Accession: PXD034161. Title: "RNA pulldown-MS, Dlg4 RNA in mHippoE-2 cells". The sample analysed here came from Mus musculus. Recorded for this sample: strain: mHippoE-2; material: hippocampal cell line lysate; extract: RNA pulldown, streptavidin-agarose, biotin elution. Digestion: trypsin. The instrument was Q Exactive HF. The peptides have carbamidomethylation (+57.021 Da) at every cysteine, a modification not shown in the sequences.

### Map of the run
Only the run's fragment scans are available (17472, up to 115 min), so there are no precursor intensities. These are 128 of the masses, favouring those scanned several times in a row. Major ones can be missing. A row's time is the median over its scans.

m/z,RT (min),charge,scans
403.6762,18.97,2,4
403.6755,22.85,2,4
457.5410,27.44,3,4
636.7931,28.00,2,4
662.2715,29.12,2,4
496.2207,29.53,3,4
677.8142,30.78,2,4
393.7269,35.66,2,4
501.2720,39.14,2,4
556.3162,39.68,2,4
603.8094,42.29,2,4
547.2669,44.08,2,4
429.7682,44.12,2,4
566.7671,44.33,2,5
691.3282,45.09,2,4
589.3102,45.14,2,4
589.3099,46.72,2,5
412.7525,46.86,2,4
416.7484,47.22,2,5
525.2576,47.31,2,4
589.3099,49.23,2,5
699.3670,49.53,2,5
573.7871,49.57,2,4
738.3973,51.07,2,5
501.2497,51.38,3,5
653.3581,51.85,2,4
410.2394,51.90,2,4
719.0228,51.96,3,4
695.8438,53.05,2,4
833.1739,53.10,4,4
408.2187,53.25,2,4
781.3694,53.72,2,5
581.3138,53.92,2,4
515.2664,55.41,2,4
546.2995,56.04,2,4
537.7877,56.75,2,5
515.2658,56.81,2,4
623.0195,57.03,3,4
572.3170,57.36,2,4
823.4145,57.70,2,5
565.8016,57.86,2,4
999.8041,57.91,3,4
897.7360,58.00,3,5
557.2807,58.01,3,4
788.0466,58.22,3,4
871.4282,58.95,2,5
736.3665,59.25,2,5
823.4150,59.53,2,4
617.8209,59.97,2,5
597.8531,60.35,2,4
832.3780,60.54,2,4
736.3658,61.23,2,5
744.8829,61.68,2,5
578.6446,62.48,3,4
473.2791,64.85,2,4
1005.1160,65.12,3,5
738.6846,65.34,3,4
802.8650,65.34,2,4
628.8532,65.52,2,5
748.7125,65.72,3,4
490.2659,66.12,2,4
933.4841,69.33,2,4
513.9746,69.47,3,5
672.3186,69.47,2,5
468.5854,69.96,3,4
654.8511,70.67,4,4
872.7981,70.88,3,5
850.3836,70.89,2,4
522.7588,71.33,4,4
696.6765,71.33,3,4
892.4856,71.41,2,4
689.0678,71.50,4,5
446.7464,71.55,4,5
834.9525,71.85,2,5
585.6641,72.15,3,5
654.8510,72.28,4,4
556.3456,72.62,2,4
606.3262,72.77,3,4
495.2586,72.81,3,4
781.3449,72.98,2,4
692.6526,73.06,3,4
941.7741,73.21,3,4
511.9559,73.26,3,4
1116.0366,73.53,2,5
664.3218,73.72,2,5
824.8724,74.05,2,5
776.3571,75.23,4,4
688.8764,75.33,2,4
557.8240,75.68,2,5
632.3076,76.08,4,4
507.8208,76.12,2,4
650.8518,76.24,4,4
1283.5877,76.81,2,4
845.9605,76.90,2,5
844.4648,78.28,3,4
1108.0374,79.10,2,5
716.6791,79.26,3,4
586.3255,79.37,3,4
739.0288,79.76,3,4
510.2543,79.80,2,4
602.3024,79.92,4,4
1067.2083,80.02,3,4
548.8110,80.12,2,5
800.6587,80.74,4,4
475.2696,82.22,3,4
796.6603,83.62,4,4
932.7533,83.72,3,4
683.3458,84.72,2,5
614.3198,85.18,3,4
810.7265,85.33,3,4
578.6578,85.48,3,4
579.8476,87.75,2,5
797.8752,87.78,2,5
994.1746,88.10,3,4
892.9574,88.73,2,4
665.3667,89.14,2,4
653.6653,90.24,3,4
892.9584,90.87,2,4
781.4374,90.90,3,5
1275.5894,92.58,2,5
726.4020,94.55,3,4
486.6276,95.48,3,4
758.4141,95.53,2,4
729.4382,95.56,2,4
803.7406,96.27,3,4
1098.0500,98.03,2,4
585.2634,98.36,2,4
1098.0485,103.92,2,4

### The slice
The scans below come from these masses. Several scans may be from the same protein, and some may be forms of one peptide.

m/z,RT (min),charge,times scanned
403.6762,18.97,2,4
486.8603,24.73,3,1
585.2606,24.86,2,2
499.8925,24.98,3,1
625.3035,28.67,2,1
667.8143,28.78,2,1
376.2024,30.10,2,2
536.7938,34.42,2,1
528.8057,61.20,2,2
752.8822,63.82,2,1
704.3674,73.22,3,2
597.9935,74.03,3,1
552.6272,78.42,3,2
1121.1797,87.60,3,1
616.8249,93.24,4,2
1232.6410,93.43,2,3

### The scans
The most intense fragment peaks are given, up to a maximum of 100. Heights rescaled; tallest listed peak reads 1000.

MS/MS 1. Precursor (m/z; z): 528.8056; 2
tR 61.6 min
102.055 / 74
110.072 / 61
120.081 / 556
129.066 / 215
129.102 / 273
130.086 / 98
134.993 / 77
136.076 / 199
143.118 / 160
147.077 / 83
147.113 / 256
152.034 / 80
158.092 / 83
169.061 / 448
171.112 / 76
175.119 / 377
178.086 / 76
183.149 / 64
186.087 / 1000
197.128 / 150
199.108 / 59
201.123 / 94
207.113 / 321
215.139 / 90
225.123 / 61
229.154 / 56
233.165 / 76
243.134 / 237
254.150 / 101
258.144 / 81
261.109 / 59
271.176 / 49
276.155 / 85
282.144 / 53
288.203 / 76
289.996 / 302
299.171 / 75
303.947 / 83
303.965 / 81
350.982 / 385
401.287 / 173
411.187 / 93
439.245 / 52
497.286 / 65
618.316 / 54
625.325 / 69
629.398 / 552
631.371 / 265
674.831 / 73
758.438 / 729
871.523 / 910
Rank 1: GQLEVEIIR
Estimated confidence: firm
Source protein: Regulating synaptic membrane exocytosis protein 2 (Rims2, Q9EQZ7)
Ions assigned: 102.055 -> imm E, 158.092 -> a2+, 169.061 -> b2-NH3+, 175.119 -> y1+, 186.087 -> b2+, 215.139 -> int LE-CO, 225.123 -> int LE-H2O, 243.134 -> int LE, 271.176 -> a3+, 282.144 -> b3-NH3+, 288.203 -> y2+, 299.171 -> b3+, 401.287 -> y3+, 411.187 -> b4-NH3+, 629.398 -> y5+, 758.438 -> y6+, 871.523 -> y7+

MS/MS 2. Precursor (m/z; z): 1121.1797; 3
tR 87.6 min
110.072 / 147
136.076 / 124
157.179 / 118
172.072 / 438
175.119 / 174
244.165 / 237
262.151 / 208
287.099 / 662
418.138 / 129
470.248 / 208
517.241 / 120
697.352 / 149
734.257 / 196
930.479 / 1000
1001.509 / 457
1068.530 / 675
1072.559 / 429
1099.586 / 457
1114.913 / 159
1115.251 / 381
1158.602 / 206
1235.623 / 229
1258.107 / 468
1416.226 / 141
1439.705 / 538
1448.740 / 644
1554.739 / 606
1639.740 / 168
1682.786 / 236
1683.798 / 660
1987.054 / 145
Rank 1: none found

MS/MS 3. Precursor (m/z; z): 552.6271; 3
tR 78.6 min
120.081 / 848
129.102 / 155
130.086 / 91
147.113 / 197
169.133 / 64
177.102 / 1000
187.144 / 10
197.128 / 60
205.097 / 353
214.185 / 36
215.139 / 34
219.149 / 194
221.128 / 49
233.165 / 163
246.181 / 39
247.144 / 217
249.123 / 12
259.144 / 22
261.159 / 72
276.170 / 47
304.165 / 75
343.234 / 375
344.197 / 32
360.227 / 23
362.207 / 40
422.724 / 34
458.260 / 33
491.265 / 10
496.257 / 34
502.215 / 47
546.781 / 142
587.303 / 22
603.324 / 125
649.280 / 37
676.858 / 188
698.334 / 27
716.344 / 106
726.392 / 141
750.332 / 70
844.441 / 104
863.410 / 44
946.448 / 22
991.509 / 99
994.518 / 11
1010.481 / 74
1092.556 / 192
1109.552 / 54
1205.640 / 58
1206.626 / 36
Rank 1: GFVFITFKEEDPVK
Estimated confidence: firm
Source protein: Heterogeneous nuclear ribonucleoprotein A/B (Hnrnpab, Q99020)
Ions assigned: 120.081 -> imm F, 129.102 -> y1-H2O+, 130.086 -> y1-NH3+, 147.113 -> y1+, 169.133 -> int PV-CO, 177.102 -> a2+, 187.144 -> int IT-CO, 197.128 -> int PV, 205.097 -> b2+, 215.139 -> int IT, 219.149 -> int FV-CO, 221.128 -> int TF-CO, 233.165 -> int FI-CO, 246.181 -> y2+, 247.144 -> int FV, 249.123 -> int TF, 261.159 -> int FI, 276.170 -> a3+, 304.165 -> b3+, 343.234 -> y3+, 344.197 -> int FIT-H2O, 360.227 -> int VFI, 362.207 -> int FIT, 422.724 -> y7++, 458.260 -> y4+, 496.257 -> y8++, 502.215 -> int KEED, 546.781 -> y9++, 587.303 -> y5+, 603.324 -> y10++, 676.858 -> y11++, 698.334 -> y6-H2O+, 716.344 -> y6+, 726.392 -> y12++, 844.441 -> y7+, 991.509 -> y8+, 1092.556 -> y9+, 1205.640 -> y10+

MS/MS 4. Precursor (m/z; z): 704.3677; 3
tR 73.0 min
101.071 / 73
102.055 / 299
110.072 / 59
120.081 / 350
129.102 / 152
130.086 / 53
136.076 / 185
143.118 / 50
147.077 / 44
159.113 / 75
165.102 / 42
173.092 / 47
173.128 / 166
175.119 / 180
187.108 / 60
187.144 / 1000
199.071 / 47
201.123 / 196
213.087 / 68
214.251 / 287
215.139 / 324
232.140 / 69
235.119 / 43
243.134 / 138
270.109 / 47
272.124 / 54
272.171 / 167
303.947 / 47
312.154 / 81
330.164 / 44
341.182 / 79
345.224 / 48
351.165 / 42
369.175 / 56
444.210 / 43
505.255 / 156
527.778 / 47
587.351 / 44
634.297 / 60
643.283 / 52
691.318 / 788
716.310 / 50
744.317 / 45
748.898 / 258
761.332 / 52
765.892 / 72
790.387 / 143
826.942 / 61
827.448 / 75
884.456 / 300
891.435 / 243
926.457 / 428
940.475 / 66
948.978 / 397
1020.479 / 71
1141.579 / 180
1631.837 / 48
Rank 1: no reliable match
Seems to contain ions of: SSETENIESLETVGECLGR (3+), giving 175.119 -> y1+, 232.140 -> y2+, 345.224 -> y3+, 505.255 -> y4+, 634.297 -> y5+, 691.318 -> y6+, 761.332 -> b7+, 790.387 -> y7+, 891.435 -> y8+, 1020.479 -> y9+

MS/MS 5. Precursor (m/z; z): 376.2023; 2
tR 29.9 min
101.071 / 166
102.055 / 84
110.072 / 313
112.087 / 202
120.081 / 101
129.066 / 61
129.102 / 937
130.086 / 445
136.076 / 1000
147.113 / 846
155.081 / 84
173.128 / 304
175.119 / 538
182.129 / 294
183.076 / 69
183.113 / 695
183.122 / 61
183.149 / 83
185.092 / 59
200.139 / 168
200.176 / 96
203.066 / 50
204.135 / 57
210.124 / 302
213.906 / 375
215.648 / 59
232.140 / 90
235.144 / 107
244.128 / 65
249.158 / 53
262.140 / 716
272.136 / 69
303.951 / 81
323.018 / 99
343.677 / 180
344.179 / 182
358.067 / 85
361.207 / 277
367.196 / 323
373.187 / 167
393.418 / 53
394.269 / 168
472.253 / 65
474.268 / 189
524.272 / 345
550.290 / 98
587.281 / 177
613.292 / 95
Rank 1: no reliable match

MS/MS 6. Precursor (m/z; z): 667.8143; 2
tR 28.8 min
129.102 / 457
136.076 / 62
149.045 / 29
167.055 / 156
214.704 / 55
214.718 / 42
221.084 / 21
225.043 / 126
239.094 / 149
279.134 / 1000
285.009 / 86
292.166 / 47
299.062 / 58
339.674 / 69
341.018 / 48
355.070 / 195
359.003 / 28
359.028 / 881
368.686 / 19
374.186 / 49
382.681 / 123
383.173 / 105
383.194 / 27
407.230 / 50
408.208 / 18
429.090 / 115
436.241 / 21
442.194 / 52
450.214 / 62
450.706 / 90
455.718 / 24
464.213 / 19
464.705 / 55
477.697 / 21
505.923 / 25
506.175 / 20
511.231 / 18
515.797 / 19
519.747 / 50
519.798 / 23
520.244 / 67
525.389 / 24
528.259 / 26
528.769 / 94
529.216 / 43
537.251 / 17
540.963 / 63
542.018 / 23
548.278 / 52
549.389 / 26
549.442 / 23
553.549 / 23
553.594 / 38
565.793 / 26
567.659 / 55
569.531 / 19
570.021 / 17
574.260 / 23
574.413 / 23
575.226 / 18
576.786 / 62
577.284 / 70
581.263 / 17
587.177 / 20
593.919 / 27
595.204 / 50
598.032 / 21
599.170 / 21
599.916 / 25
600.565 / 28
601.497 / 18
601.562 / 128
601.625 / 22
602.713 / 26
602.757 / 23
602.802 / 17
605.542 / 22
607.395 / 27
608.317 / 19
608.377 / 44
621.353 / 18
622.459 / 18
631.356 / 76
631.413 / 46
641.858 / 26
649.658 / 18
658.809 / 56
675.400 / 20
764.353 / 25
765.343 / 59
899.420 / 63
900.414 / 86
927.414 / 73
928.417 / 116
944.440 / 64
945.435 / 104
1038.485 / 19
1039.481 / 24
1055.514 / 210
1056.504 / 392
Rank 1: RGGHQ(+0.98)NNYKPY
Estimated confidence: fair
Other possibilities: RGGHQNN(+0.98)YKPY (speculative); RGGHQN(+0.98)NYKPY (speculative)
Source protein: Heterogeneous nuclear ribonucleoprotein A/B (Hnrnpab, Q99020)
Ions assigned for the leading candidate: 136.076 -> imm Y, 279.134 -> y2+, 383.173 -> b7++, 407.230 -> y3+, 408.208 -> b4+, 464.213 -> y7++, 464.705 -> b8++, 519.747 -> b9-H2O++, 520.244 -> b9-NH3++, 537.251 -> b5+, 577.284 -> b10++, 581.263 -> y10-NH3++, 658.809 -> p-H2O++, 765.343 -> b7+, 927.414 -> y7+, 928.417 -> b8+, 1038.485 -> b9-H2O+, 1039.481 -> b9-NH3+, 1056.504 -> b9+

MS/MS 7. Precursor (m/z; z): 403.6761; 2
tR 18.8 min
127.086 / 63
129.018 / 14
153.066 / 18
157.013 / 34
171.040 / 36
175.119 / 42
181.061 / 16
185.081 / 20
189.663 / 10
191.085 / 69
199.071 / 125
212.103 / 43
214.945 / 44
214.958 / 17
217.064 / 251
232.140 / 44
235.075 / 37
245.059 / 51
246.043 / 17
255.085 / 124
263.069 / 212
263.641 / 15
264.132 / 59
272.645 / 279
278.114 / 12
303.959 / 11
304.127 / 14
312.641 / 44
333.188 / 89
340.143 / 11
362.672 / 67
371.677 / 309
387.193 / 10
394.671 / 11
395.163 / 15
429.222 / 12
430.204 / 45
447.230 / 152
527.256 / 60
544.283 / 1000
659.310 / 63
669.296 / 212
Rank 1: M(+15.99)DPNTGR
Estimated confidence: firm
Source protein: Heterogeneous nuclear ribonucleoprotein A/B (Hnrnpab, Q99020)
Ions assigned: 175.119 -> y1+, 199.071 -> b2-CH4SO+, 212.103 -> int PN, 232.140 -> y2+, 235.075 -> a2+, 245.059 -> b2-H2O+, 263.069 -> b2+, 263.641 -> y5-H2O++, 264.132 -> y5-NH3++, 272.645 -> y5++, 333.188 -> y3+, 371.677 -> p-CH4SO++, 394.671 -> p-H2O++, 395.163 -> p-NH3++, 429.222 -> y4-H2O+, 430.204 -> y4-NH3+, 447.230 -> y4+, 527.256 -> y5-NH3+, 544.283 -> y5+, 659.310 -> y6+

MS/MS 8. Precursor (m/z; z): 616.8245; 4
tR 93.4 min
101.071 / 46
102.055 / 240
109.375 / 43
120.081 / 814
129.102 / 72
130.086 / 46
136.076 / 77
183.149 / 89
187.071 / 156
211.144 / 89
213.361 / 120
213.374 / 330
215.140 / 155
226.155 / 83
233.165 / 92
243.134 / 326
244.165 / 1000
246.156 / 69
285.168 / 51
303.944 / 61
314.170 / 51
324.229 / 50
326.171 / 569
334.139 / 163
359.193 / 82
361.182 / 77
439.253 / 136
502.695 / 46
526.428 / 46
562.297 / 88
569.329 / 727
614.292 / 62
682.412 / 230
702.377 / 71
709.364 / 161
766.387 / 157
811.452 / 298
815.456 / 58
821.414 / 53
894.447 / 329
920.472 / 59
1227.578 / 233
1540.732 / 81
Rank 1: IREYFGQFGEIEAIELPIDPK
Estimated confidence: firm
Source protein: Heterogeneous nuclear ribonucleoprotein A/B (Hnrnpab, Q99020)
Ions assigned: 101.071 -> imm Q, 102.055 -> imm E, 120.081 -> imm F, 129.102 -> y1-H2O+, 130.086 -> y1-NH3+, 136.076 -> imm Y, 183.149 -> int LP-CO, 187.071 -> int GE, 211.144 -> int LP, 215.140 -> int EI-CO, 226.155 -> y2-H2O+, 243.134 -> int EI, 244.165 -> y2+, 285.168 -> y5++, 314.170 -> int IEA, 324.229 -> int LPI, 326.171 -> int PID, 334.139 -> int FGE, 359.193 -> y3+, 439.253 -> int LPID, 562.297 -> b4+, 569.329 -> y5+, 614.292 -> b10++, 682.412 -> y6+, 709.364 -> b5+, 766.387 -> b6+, 811.452 -> y7+, 894.447 -> b7+, 1227.578 -> b10+, 1540.732 -> b13+

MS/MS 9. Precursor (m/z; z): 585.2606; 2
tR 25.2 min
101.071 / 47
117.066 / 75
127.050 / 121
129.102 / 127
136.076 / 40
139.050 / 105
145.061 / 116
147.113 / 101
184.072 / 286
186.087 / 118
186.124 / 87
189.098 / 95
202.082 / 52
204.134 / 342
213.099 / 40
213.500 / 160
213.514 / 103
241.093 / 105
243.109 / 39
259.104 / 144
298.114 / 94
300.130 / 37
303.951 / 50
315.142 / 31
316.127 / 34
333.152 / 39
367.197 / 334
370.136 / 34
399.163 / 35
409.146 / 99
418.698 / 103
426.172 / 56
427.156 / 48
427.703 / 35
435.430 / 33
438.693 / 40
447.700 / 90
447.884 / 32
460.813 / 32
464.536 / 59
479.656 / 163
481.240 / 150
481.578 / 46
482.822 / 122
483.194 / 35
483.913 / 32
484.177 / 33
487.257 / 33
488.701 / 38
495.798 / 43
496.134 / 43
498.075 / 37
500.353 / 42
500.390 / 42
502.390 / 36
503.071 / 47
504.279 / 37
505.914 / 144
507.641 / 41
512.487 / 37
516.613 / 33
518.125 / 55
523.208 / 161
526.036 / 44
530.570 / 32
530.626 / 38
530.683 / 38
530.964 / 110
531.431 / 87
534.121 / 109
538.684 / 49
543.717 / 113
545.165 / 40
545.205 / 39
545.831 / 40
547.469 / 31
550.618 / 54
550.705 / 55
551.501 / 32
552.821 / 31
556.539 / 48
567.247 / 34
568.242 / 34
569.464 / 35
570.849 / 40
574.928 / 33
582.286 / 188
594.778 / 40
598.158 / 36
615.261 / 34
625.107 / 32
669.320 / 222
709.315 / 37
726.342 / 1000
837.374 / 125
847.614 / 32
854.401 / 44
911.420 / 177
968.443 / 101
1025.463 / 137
Rank 1: GSGGGQGSTNYGK
Estimated confidence: firm
Source protein: Heterogeneous nuclear ribonucleoprotein A/B (Hnrnpab, Q99020)
Ions assigned: 101.071 -> imm Q, 117.066 -> a2+, 127.050 -> b2-H2O+, 129.102 -> y1-H2O+, 136.076 -> imm Y, 145.061 -> b2+, 147.113 -> y1+, 184.072 -> b3-H2O+, 186.087 -> int GQ, 186.124 -> y2-H2O+, 202.082 -> b3+, 204.134 -> y2+, 241.093 -> b4-H2O+, 243.109 -> int GGQ, 259.104 -> b4+, 298.114 -> b5-H2O+, 300.130 -> int GGGQ, 316.127 -> b5+, 367.197 -> y3+, 418.698 -> y8-H2O++, 426.172 -> b6-H2O+, 427.156 -> b6-NH3+, 427.703 -> y8++, 447.700 -> y9-NH3++, 481.240 -> y4+, 483.194 -> b7-H2O+, 484.177 -> b7-NH3+, 582.286 -> y5+, 669.320 -> y6+, 709.315 -> y7-NH3+, 726.342 -> y7+, 837.374 -> y8-NH3+, 854.401 -> y8+, 911.420 -> y9+, 968.443 -> y10+, 1025.463 -> y11+

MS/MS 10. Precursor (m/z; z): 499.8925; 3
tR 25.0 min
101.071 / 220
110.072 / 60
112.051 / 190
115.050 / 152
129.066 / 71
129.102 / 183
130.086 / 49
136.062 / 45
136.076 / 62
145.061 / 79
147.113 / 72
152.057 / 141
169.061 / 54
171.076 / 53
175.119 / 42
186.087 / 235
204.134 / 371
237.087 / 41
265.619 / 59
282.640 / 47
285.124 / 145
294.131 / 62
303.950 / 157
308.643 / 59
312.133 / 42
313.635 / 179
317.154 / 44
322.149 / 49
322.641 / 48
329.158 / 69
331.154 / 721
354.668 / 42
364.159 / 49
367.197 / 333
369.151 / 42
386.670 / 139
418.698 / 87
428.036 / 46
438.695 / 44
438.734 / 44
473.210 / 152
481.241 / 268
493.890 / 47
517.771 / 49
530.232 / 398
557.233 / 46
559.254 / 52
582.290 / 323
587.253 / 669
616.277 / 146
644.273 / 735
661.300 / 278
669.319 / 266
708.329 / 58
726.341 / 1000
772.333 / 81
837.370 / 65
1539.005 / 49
Compared with scan 9, this peptide measures about 328.15 Da heavier. Recurring here: that scan's y1+, y2+, y3+, y4+, y5+, y6+ and y7+. Shifted by that mass: that scan's b2+ to 473.210 (b5+ here), b3+ to 530.232 (b6+ here), b4+ to 587.253 (b7+ here), b5+ to 644.273 (b8+ here).
Rank 1: GN(+0.98)RGSGGGQGSTNYGK
Estimated confidence: good
Source protein: Heterogeneous nuclear ribonucleoprotein A/B (Hnrnpab, Q99020)
Ions assigned: 101.071 -> imm Q, 115.050 -> int GG, 129.102 -> y1-H2O+, 130.086 -> y1-NH3+, 136.076 -> imm Y, 145.061 -> a2+, 147.113 -> y1+, 186.087 -> int GQ, 204.134 -> y2+, 265.619 -> b6++, 282.640 -> y5-H2O++, 285.124 -> b7-H2O++, 294.131 -> b7++, 312.133 -> b3-NH3+, 313.635 -> b8-H2O++, 322.641 -> b8++, 329.158 -> b3+, 354.668 -> y7-H2O++, 367.197 -> y3+, 369.151 -> b4-NH3+, 386.670 -> b9++, 418.698 -> y8-H2O++, 473.210 -> b5+, 481.241 -> y4+, 493.890 -> p-H2O+++, 530.232 -> b6+, 557.233 -> b13-H2O++, 559.254 -> a7+, 582.290 -> y5+, 587.253 -> b7+, 616.277 -> a8+, 644.273 -> b8+, 669.319 -> y6+, 708.329 -> y7-H2O+, 726.341 -> y7+, 772.333 -> b9+, 837.370 -> y8-NH3+

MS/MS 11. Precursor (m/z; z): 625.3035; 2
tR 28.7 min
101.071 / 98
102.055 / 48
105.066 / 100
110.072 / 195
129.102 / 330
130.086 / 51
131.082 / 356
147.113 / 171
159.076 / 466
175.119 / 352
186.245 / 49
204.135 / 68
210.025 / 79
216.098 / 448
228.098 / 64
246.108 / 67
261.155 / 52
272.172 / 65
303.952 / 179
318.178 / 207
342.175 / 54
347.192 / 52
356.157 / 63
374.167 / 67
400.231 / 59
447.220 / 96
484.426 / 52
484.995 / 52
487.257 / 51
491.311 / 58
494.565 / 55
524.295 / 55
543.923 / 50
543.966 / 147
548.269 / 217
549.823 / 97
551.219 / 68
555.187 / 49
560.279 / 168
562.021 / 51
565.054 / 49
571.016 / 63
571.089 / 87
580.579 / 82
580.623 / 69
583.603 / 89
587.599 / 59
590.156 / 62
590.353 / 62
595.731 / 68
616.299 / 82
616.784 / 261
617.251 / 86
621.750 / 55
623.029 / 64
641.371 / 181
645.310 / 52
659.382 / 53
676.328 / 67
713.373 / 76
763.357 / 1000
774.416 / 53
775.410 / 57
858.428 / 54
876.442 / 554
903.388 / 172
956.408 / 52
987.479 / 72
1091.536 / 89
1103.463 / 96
Rank 1: SASQLSQTEGGGK
Estimated confidence: firm
Source protein: Regulating synaptic membrane exocytosis protein 2 (Rims2, Q9EQZ7)
Ions assigned: 101.071 -> imm Q, 102.055 -> imm E, 129.102 -> y1-H2O+, 130.086 -> y1-NH3+, 131.082 -> a2+, 147.113 -> y1+, 159.076 -> b2+, 204.135 -> y2+, 216.098 -> int SQ, 228.098 -> b3-H2O+, 246.108 -> b3+, 261.155 -> y3+, 318.178 -> y4+, 356.157 -> b4-H2O+, 374.167 -> b4+, 447.220 -> y5+, 487.257 -> b5+, 548.269 -> y6+, 616.299 -> p-H2O++, 676.328 -> y7+, 763.357 -> y8+, 858.428 -> y9-H2O+, 876.442 -> y9+, 987.479 -> y10-NH3+, 1091.536 -> y11+

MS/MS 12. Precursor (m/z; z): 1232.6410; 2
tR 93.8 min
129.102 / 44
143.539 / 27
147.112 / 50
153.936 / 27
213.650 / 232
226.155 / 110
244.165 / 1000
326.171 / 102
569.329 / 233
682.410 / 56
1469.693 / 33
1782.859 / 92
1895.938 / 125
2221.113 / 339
Same neutral mass as scan 8, at another charge and at about the same time. The peaks in common include scan 8's y2+, y5+ and y6+.
Rank 1: IREYFGQFGEIEAIELPIDPK
Estimated confidence: good
Source protein: Heterogeneous nuclear ribonucleoprotein A/B (Hnrnpab, Q99020)
Ions assigned: 129.102 -> y1-H2O+, 147.112 -> y1+, 226.155 -> y2-H2O+, 244.165 -> y2+, 326.171 -> int PID, 569.329 -> y5+, 682.410 -> y6+, 1469.693 -> b12+, 1782.859 -> b15+, 1895.938 -> b16+, 2221.113 -> b19+

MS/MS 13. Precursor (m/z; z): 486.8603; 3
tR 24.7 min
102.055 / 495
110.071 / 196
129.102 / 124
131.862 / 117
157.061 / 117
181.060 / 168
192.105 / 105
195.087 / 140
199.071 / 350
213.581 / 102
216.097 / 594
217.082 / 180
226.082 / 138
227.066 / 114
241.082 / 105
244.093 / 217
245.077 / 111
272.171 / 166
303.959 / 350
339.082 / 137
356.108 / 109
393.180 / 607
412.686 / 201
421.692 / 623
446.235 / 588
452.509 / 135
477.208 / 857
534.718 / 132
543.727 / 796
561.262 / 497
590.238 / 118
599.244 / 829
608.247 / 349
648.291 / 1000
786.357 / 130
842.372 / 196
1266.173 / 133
Rank 1: unidentified

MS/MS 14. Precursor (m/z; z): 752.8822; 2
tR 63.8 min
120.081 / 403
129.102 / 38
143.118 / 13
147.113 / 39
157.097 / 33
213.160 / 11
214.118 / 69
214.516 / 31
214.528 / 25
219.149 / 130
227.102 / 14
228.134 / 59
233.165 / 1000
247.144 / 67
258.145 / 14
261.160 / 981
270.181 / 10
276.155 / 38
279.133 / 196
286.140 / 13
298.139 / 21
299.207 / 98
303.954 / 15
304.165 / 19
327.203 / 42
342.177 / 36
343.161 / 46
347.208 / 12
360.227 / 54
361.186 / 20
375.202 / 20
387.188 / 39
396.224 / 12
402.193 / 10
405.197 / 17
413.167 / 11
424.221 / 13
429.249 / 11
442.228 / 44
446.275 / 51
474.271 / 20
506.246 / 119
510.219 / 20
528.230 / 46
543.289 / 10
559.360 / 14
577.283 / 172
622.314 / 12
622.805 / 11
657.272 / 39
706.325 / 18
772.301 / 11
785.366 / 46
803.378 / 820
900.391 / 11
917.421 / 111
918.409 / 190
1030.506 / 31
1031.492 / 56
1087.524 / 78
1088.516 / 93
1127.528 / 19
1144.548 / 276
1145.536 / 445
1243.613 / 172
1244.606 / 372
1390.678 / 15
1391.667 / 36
Rank 1: IFVGGLN(+0.98)PEATEEK
Estimated confidence: firm
Source protein: Heterogeneous nuclear ribonucleoprotein A/B (Hnrnpab, Q99020)
Ions assigned: 120.081 -> imm F, 129.102 -> y1-H2O+, 147.113 -> y1+, 157.097 -> int VG, 214.118 -> int VGG, 219.149 -> int FV-CO, 227.102 -> int PE, 228.134 -> int GGL, 233.165 -> a2+, 247.144 -> int FV, 258.145 -> y2-H2O+, 261.160 -> b2+, 276.155 -> y2+, 286.140 -> int GLN(+0.98), 298.139 -> int PEA, 304.165 -> int FVG, 327.203 -> int VGGL, 343.161 -> int GGLN(+0.98), 360.227 -> b3+, 361.186 -> int FVGG, 387.188 -> y3-H2O+, 402.193 -> y7++, 405.197 -> y3+, 413.167 -> int N(+0.98)PEA, 446.275 -> a5+, 474.271 -> b5+, 506.246 -> y4+, 528.230 -> int PEATE, 577.283 -> y5+, 622.805 -> y12++, 657.272 -> int PEATEE, 706.325 -> y6+, 785.366 -> y7-H2O+, 803.378 -> y7+, 900.391 -> y8-H2O+, 918.409 -> y8+, 1031.492 -> y9+, 1088.516 -> y10+, 1127.528 -> y11-H2O+, 1145.536 -> y11+, 1244.606 -> y12+, 1391.667 -> y13+

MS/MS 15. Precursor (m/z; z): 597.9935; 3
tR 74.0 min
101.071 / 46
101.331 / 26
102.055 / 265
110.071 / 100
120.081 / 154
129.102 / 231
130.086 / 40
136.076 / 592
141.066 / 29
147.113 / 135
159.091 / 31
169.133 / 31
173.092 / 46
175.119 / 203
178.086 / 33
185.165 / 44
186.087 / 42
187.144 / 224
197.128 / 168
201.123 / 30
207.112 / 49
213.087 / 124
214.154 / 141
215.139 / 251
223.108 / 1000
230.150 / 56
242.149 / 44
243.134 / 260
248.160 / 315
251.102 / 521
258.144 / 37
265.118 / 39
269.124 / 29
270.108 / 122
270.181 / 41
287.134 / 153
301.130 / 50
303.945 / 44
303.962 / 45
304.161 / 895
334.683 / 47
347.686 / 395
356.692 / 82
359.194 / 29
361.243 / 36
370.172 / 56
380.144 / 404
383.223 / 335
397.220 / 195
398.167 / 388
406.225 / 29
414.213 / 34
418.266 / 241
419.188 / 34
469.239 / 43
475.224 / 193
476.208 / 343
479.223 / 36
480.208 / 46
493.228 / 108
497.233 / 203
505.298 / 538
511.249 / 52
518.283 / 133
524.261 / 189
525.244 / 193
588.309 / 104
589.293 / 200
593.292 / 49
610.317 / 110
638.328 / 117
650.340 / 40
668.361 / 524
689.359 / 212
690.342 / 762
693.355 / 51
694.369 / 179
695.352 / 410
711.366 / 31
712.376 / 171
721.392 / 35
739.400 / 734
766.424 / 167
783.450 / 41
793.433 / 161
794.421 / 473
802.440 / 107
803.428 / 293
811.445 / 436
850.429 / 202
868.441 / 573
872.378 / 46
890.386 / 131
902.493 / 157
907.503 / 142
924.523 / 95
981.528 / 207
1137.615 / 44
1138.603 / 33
Rank 1: QLYHLGVIEAYSGLTK
Estimated confidence: firm
Source protein: ATP-dependent RNA helicase A (Dhx9, O70133)
Ions assigned: 101.071 -> a1+, 102.055 -> imm E, 110.071 -> imm H, 129.102 -> y1-H2O+, 130.086 -> y1-NH3+, 136.076 -> imm Y, 147.113 -> y1+, 187.144 -> int LT-CO, 197.128 -> int LT-H2O, 201.123 -> y4-NH3++, 214.154 -> a2+, 215.139 -> int LT, 223.108 -> int YS-CO, 230.150 -> y2-H2O+, 242.149 -> b2+, 243.134 -> int IE, 248.160 -> y2+, 251.102 -> int YS, 258.144 -> int SGL, 270.181 -> int LGV, 301.130 -> int YH, 334.683 -> y6++, 347.686 -> b6-H2O++, 356.692 -> b6++, 359.194 -> int SGLT, 361.243 -> y3+, 397.220 -> b7-H2O++, 406.225 -> b7++, 414.213 -> int LYH, 418.266 -> y4+, 505.298 -> y5+, 518.283 -> b9-H2O++, 524.261 -> b4-H2O+, 525.244 -> b4-NH3+, 638.328 -> b5-NH3+, 668.361 -> y6+, 695.352 -> b6-NH3+, 712.376 -> b6+, 721.392 -> y7-H2O+, 739.400 -> y7+, 783.450 -> a7+, 793.433 -> b7-H2O+, 794.421 -> b7-NH3+, 811.445 -> b7+, 850.429 -> y8-H2O+, 868.441 -> y8+, 907.503 -> b8-NH3+, 924.523 -> b8+, 981.528 -> y9+, 1137.615 -> y11+

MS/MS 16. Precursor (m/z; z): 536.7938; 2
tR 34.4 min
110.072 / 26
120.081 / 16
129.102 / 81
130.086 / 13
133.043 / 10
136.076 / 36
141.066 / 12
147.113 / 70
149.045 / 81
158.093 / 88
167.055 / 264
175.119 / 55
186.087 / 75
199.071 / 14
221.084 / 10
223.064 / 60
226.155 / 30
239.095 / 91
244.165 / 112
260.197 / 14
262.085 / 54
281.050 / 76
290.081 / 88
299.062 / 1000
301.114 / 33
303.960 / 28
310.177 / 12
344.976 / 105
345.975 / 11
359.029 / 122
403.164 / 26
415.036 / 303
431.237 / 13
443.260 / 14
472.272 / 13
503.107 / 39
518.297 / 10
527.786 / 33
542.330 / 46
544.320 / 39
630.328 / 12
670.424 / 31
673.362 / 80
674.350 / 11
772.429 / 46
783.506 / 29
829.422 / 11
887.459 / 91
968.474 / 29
Rank 1: CEIKVAQPK
Estimated confidence: firm
Source protein: Heterogeneous nuclear ribonucleoprotein A/B (Hnrnpab, Q99020) (or a close relative)
Ions assigned: 129.102 -> y1-H2O+, 130.086 -> y1-NH3+, 133.043 -> a1+, 147.113 -> y1+, 226.155 -> y2-H2O+, 244.165 -> y2+, 262.085 -> a2+, 290.081 -> b2+, 403.164 -> b3+, 443.260 -> y4+, 527.786 -> p-H2O++, 542.330 -> y5+, 630.328 -> b5+, 670.424 -> y6+, 783.506 -> y7+, 829.422 -> b7+

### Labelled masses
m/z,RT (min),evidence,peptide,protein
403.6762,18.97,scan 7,M(+15.99)DPNTGR,Hnrnpab
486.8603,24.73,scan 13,no label,-
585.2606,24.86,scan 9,GSGGGQGSTNYGK,Hnrnpab
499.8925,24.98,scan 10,GN(+0.98)RGSGGGQGSTNYGK,Hnrnpab
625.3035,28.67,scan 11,SASQLSQTEGGGK,Rims2
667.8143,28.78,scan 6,RGGHQ(+0.98)NNYKPY (site uncertain),Hnrnpab
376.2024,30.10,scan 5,no label,-
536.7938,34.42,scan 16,CEIKVAQPK,Hnrnpab (or a close relative)
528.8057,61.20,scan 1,GQLEVEIIR,Rims2
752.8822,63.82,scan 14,IFVGGLN(+0.98)PEATEEK,Hnrnpab
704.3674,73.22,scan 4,no label,-
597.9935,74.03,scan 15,QLYHLGVIEAYSGLTK,Dhx9
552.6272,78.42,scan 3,GFVFITFKEEDPVK,Hnrnpab
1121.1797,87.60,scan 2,no label,-
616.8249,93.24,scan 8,IREYFGQFGEIEAIELPIDPK,Hnrnpab
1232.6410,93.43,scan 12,IREYFGQFGEIEAIELPIDPK,Hnrnpab

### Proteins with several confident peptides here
- Scans 1 and 11: 2 peptides of Regulating synaptic membrane exocytosis protein 2 (Rims2, Q9EQZ7). These scans cover residues 1285-1297 and 1389-1397 of its 1530 residues.
- Scans 3, 6, 7, 8, 9, 10, 12, 14 and 16: 8 peptides of Heterogeneous nuclear ribonucleoprotein A/B (Hnrnpab, Q99020). These scans cover residues 108-114, 161-195, 201-214, 229-237, 256-271 and 275-285 of its 285 residues. 1 of the peptides could also come from a close relative.